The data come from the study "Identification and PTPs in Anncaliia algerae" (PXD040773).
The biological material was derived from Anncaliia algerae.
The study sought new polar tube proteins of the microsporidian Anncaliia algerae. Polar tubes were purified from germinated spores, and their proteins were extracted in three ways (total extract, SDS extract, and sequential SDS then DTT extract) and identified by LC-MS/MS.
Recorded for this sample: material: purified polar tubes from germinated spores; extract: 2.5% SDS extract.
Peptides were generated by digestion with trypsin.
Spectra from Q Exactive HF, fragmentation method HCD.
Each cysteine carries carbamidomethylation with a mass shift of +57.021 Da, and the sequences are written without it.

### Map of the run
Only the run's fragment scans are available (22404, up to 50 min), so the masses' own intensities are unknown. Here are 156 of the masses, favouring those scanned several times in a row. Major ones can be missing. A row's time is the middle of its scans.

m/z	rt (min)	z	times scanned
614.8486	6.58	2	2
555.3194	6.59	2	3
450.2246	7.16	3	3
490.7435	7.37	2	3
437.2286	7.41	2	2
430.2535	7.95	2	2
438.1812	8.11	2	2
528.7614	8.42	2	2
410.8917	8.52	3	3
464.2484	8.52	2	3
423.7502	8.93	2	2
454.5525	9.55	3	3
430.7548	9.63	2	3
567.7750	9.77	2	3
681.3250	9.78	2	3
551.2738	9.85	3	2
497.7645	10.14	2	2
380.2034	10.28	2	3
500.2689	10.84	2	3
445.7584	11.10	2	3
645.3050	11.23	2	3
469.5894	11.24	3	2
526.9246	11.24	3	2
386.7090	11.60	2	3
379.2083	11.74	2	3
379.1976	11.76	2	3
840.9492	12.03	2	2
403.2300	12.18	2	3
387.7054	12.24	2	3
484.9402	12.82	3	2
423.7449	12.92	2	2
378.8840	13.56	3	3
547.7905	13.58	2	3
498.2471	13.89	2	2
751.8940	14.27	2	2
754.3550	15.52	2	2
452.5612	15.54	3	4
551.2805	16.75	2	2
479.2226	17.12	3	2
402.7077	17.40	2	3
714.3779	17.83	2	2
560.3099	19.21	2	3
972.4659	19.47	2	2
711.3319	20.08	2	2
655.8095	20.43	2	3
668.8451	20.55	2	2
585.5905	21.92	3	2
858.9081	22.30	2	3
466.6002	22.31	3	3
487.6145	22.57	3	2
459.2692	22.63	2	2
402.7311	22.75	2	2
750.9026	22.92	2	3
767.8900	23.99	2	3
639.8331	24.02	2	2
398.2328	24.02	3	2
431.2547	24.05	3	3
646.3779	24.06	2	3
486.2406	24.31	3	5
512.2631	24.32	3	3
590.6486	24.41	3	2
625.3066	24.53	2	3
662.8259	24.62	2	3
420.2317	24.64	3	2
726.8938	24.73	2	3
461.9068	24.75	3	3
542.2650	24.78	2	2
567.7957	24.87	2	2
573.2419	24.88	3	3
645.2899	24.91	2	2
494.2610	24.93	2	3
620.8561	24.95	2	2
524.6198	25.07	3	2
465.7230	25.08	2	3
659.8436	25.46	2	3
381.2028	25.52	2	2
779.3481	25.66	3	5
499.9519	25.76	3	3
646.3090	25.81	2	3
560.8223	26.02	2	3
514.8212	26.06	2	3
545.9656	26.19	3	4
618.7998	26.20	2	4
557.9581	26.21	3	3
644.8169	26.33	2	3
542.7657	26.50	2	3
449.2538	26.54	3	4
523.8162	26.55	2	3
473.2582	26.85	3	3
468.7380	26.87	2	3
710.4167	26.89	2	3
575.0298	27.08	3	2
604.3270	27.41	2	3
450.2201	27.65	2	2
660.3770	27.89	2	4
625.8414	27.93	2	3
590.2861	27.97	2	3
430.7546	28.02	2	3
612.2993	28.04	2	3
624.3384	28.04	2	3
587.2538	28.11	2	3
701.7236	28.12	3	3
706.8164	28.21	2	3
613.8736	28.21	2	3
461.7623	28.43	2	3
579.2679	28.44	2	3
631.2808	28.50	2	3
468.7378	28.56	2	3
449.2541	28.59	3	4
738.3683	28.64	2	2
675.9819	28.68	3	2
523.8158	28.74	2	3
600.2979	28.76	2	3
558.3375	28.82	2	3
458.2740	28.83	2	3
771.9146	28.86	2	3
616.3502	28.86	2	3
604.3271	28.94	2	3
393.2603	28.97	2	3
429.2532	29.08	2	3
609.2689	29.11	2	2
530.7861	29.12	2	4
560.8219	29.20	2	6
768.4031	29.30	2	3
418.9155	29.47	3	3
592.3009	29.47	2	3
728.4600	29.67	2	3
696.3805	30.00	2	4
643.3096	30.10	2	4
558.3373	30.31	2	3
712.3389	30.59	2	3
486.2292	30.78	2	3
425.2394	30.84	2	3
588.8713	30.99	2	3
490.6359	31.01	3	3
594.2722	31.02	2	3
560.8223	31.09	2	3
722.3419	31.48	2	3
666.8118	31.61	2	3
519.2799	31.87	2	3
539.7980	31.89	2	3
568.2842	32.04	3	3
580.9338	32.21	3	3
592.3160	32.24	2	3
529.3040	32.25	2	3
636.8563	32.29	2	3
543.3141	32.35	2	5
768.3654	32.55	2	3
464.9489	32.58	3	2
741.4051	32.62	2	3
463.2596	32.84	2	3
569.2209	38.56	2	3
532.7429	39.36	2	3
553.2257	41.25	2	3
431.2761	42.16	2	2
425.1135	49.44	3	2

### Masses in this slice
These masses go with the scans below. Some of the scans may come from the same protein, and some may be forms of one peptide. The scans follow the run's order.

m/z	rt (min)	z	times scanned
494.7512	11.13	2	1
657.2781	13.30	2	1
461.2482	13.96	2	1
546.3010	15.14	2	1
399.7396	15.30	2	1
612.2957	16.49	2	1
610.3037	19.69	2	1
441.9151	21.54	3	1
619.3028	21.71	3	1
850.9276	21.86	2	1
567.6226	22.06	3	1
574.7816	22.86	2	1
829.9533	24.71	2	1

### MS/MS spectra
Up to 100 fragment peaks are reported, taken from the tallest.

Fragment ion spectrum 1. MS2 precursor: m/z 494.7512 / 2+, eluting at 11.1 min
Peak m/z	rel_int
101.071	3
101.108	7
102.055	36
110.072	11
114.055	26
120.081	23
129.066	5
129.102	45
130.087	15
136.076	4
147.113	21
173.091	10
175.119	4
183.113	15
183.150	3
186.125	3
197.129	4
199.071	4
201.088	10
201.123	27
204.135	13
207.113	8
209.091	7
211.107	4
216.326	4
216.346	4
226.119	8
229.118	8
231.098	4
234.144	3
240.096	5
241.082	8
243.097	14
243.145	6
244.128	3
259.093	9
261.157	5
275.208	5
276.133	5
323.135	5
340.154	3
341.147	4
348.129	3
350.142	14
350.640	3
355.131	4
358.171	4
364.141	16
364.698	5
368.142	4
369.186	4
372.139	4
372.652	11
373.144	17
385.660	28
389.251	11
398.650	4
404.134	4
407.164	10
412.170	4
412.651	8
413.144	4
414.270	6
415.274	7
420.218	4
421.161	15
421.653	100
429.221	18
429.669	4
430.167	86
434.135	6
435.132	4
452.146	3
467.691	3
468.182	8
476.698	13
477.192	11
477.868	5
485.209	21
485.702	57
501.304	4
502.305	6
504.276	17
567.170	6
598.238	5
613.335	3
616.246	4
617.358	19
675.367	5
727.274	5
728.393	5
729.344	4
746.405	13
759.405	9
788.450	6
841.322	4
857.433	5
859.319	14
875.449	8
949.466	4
Candidates:
1. (+42.01)-AEELDNKK	99%
Explained peaks:
ion	m/z
y1-H2O	129.10
imm E	102.06
b1	114.06
y1	147.11
y5	617.36
y7-H2O++	429.22
y4	504.28
y1-NH3	130.09
b2	243.10
y6	746.41
y3	389.25
y7	875.45
imm K	101.11
y6-H2O	728.39
y7-H2O	857.43
y6-H2O++	364.70
y2	275.21
b3	372.14
y4-NH3++	244.13

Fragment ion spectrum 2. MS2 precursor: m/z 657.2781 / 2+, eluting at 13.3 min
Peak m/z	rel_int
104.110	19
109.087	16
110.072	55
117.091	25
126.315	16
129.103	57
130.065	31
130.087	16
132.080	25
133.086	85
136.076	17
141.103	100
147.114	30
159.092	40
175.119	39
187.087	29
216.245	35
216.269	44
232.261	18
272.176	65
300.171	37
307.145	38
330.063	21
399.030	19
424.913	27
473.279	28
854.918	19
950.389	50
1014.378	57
Candidates: unassigned

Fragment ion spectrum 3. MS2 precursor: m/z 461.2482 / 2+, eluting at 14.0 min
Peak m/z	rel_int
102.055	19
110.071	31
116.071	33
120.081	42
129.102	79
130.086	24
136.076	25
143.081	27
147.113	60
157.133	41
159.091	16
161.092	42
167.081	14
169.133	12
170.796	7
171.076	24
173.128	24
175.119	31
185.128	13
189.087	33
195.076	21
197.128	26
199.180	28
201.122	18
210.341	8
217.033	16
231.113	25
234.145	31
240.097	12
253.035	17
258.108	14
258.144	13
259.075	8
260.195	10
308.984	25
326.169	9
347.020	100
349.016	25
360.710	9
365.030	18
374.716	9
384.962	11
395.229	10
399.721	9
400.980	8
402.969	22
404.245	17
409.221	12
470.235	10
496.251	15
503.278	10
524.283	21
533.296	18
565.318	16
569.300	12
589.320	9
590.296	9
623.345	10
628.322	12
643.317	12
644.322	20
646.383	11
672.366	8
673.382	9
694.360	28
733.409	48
Candidates:
1. STSLEGLSK	99%
Explained peaks:
ion	m/z
y1-H2O	129.10
y1	147.11
y7	733.41
a2	161.09
b2	189.09
y2	234.15
y1-NH3	130.09
b2-H2O	171.08
imm E	102.06
y5	533.30
b3-H2O	258.11
y5-H2O++	258.14
y8-NH3++	409.22
y6	646.38

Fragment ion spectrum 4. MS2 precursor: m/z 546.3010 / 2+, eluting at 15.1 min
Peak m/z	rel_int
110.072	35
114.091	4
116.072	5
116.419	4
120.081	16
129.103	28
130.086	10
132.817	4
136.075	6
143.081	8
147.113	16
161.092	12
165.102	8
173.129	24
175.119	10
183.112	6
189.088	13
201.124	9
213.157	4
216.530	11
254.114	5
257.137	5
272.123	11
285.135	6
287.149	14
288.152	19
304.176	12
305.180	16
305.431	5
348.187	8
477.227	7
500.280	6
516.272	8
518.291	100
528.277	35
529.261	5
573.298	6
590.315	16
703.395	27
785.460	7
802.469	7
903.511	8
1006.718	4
Candidates:
1. TSTVLLENSK	99%
Explained peaks:
ion	m/z
y1-H2O	129.10
y6	703.40
y1	147.11
y5	590.32
y5-NH3++	287.15
b2	189.09
a2	161.09
b3-H2O	272.12
y1-NH3	130.09
y8	903.51
y3	348.19
y4	477.23
y7	802.47
y5-NH3	573.30

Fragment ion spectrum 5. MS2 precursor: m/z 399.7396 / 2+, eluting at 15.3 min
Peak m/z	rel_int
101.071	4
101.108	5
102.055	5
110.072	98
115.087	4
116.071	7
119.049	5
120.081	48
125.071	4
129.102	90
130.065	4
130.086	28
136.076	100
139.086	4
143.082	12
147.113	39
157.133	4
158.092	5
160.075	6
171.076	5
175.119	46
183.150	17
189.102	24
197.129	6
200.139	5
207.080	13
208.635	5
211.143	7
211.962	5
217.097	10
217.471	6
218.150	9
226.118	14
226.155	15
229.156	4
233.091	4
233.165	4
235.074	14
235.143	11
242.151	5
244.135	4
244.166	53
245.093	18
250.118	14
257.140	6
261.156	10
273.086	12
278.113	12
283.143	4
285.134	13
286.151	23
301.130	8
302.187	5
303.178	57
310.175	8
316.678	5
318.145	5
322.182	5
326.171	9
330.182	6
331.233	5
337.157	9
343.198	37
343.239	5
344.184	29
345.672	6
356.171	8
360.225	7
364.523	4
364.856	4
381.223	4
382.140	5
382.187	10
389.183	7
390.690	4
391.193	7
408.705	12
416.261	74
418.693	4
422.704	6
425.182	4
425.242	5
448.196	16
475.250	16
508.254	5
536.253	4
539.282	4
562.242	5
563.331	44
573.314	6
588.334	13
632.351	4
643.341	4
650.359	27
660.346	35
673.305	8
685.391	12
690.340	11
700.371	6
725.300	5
Candidates:
1. IPIDVNK	90%
Explained peaks:
ion	m/z
y1-H2O	129.10
y1	147.11
y6++	343.20
y1-NH3	130.09
a2	183.15
y4	475.25
y5	588.33
y6	685.39
y2	261.16
y3	360.23
b2	211.14
imm K	101.11

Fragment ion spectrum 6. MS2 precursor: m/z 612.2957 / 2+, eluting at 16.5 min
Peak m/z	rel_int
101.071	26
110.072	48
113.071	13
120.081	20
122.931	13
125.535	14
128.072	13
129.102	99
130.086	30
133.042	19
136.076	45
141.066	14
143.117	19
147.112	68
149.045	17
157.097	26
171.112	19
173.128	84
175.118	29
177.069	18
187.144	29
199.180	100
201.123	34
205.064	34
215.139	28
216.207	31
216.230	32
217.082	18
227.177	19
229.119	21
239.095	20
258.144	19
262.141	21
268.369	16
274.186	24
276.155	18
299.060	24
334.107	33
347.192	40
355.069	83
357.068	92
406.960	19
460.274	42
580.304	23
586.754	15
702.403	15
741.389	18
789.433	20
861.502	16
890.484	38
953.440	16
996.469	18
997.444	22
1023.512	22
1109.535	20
Candidates:
1. M(+15.99)GETSEILAEK	99%
Explained peaks:
ion	m/z
y1-H2O	129.10
y1	147.11
y4	460.27
y3	347.19
y8	890.48
b2	205.06
b3	334.11
y1-NH3	130.09
y7	789.43
y2-H2O	258.14
a2	177.07
y2	276.16
y6	702.40
b2-CH4SO	141.07

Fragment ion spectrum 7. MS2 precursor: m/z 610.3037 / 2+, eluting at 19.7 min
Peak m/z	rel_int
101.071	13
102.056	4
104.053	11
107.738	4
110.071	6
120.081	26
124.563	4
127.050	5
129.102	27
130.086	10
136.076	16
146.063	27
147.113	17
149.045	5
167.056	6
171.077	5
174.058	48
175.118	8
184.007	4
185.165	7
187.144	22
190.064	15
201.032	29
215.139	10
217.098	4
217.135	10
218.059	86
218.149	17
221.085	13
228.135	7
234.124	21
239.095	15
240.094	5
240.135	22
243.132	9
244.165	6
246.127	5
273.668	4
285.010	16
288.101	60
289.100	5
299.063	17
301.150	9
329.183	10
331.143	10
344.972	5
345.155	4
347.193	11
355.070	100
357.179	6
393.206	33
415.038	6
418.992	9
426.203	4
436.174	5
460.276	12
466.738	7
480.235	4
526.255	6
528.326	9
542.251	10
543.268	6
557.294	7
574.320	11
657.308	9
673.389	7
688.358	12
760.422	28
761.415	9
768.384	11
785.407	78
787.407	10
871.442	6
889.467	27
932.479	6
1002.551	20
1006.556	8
Candidates:
1. GCLESVNLEAK	99%
Explained peaks:
ion	m/z
b2	218.06
y7	760.42
y8	889.47
y1-H2O	129.10
y9	1002.55
y1	147.11
y2	218.15
a2	190.06
y4	460.28
y5	574.32
y3	347.19
y3-H2O	329.18
b3	331.14
y1-NH3	130.09
internal-SVN	301.15
y6	673.39
y5-NH3	557.29
internal-NLE	357.18
imm E	102.06

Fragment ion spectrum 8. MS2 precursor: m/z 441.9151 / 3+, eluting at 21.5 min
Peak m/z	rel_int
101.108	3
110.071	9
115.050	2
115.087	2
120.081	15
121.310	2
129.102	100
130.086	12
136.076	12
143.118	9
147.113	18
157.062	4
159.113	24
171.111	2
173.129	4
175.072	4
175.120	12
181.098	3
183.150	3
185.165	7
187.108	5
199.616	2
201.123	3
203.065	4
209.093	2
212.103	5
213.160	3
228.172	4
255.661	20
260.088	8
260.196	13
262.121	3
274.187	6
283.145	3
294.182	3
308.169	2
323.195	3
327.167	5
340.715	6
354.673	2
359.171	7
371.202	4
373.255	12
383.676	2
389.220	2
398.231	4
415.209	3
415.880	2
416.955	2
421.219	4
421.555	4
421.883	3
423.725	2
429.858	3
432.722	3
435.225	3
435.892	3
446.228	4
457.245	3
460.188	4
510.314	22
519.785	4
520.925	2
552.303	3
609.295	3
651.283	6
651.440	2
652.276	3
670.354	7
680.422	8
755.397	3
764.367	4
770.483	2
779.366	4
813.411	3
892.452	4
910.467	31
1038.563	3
Candidates:
1. VSVKPNFYELK	99%
Explained peaks:
ion	m/z
y1-H2O	129.10
y7	910.47
a2	159.11
y1	147.11
imm F	120.08
y2	260.20
imm Y	136.08
y1-NH3	130.09
internal-PNF	359.17
b2	187.11
y7-H2O	892.45
y8++	519.79
y8	1038.56
y4	552.30
y6	813.41
imm K	101.11

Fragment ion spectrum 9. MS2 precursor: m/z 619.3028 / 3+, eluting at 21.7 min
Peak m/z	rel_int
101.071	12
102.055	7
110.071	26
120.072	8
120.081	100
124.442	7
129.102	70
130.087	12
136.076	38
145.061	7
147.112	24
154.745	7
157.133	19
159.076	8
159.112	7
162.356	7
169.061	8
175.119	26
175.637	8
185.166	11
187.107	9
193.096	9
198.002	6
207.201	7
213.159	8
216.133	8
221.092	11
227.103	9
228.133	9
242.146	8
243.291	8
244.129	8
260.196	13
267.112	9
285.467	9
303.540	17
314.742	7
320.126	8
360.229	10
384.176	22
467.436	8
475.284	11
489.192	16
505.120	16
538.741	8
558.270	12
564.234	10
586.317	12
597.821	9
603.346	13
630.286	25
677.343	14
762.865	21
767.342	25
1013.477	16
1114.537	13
Candidates:
1. KDVNEGVTFVHEYYR	85%
Explained peaks:
ion	m/z
imm F	120.08
imm Y	136.08
imm H	110.07
y1	175.12
y4	630.29
y5	767.34
y5++	384.18
y7	1013.48
y8	1114.54
b2-NH3	227.10
b2	244.13
a2	216.13
imm E	102.06

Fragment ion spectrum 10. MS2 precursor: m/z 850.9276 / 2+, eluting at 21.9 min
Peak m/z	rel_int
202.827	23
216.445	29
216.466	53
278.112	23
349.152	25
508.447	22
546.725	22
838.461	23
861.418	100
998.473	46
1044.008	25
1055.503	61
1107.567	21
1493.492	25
Candidates:
1. YGGAIALGHPLGCTGTR	90%
Explained peaks:
ion	m/z
y8	861.42
y10	1055.50
y9	998.47
b4	349.15
b3	278.11

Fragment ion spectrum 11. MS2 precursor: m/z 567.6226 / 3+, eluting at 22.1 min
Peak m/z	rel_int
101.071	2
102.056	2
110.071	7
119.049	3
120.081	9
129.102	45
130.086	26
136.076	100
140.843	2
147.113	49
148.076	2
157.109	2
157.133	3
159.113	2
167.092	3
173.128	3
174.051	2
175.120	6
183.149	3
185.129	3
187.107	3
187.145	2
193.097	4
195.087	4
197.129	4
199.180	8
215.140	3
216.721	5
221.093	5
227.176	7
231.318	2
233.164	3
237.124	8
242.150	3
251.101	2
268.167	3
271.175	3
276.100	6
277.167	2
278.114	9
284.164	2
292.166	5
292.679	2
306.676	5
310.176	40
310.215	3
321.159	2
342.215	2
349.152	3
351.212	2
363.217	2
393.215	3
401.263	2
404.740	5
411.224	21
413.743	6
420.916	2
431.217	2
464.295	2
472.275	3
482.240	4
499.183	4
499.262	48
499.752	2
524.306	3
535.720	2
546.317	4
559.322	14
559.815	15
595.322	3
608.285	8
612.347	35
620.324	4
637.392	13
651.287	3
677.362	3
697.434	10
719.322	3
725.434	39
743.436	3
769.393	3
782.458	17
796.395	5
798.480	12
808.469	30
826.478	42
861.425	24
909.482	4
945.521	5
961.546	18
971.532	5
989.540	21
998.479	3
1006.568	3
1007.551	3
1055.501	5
Same neutral mass as scan 10, in a different charge state and at about the same time. Recurring here: scan 10's b3, b4, y8, y9 and y10.
Candidates:
1. YGGAIALGHPLGCTGTR	99%
Explained peaks:
ion	m/z
imm Y	136.08
y8	861.43
b3	278.11
imm H	110.07
y1	175.12
b2	221.09
y10	1055.50
y12++	620.32
a2	193.10
y6	651.29
internal-GAI	242.15
y16++	769.39
internal-PLG	268.17
b4	349.15
y9	998.48
y8++	431.22
a4	321.16
y9++	499.75
y1-H2O	157.11

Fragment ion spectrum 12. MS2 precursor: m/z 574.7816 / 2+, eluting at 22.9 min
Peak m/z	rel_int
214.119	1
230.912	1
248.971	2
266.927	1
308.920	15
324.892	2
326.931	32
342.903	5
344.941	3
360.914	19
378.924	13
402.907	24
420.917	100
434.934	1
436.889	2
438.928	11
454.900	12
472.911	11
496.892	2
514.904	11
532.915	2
Candidates:
1. VNIINEMCR	60%
Explained peaks:
ion	m/z
b2	214.12

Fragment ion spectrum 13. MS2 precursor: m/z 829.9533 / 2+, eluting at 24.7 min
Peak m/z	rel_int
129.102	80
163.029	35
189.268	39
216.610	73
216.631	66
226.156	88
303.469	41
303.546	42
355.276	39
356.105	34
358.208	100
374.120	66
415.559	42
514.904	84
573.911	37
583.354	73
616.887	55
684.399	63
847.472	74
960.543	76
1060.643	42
Candidates:
1. LLDEEVIYTPKPNK	90%
Explained peaks:
ion	m/z
y3	358.21
y1-H2O	129.10
y8	960.54
y7	847.47
y5	583.35
internal-DEE	374.12
y6	684.40
internal-DEE-H2O	356.11

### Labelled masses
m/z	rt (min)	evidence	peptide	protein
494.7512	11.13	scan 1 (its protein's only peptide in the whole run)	(+42.01)-AEELDNKK	Ribosomal protein S19 (A0A059F488) (rests on one peptide)
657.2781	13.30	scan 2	not assigned	-
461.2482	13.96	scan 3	STSLEGLSK	acetyl-CoA C-acyltransferase (A0A059EYP2)
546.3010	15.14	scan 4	TSTVLLENSK	Uncharacterized protein (A0A059F3W2)
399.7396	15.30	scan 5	IPIDVNK	Cysteine desulfurase, mitosomal (A0A059F4G7)
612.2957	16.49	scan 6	M(+15.99)GETSEILAEK	acetyl-CoA C-acyltransferase (A0A059EYP2)
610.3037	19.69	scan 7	GCLESVNLEAK	acetyl-CoA C-acyltransferase (A0A059EYP2)
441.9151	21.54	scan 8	VSVKPNFYELK	Probable isoleucine--tRNA ligase, cytoplasmic (A0A059EZS8)
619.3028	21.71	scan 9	KDVNEGVTFVHEYYR	NTF2 domain-containing protein (A0A059F228)
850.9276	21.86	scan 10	YGGAIALGHPLGCTGTR	acetyl-CoA C-acyltransferase (A0A059EYP2)
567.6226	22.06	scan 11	YGGAIALGHPLGCTGTR	acetyl-CoA C-acyltransferase (A0A059EYP2)
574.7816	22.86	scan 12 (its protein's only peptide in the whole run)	VNIINEMCR (uncertain)	Small GTP-binding protein domain (A0A059F213), if the peptide is right (rests on one peptide)
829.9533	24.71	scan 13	LLDEEVIYTPKPNK	NTF2 domain-containing protein (A0A059F228)

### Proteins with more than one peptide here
- Scans 3, 6, 7, 10 and 11: 4 peptides of acetyl-CoA C-acyltransferase (H312_02759, A0A059EYP2). These scans cover residues 37-47, 147-157, 207-215 and 325-341 of its 377 residues.
- Scans 9 and 13: 2 peptides of NTF2 domain-containing protein (H312_01322, A0A059F228). These scans cover residues 4-18 and 118-131 of its 209 residues.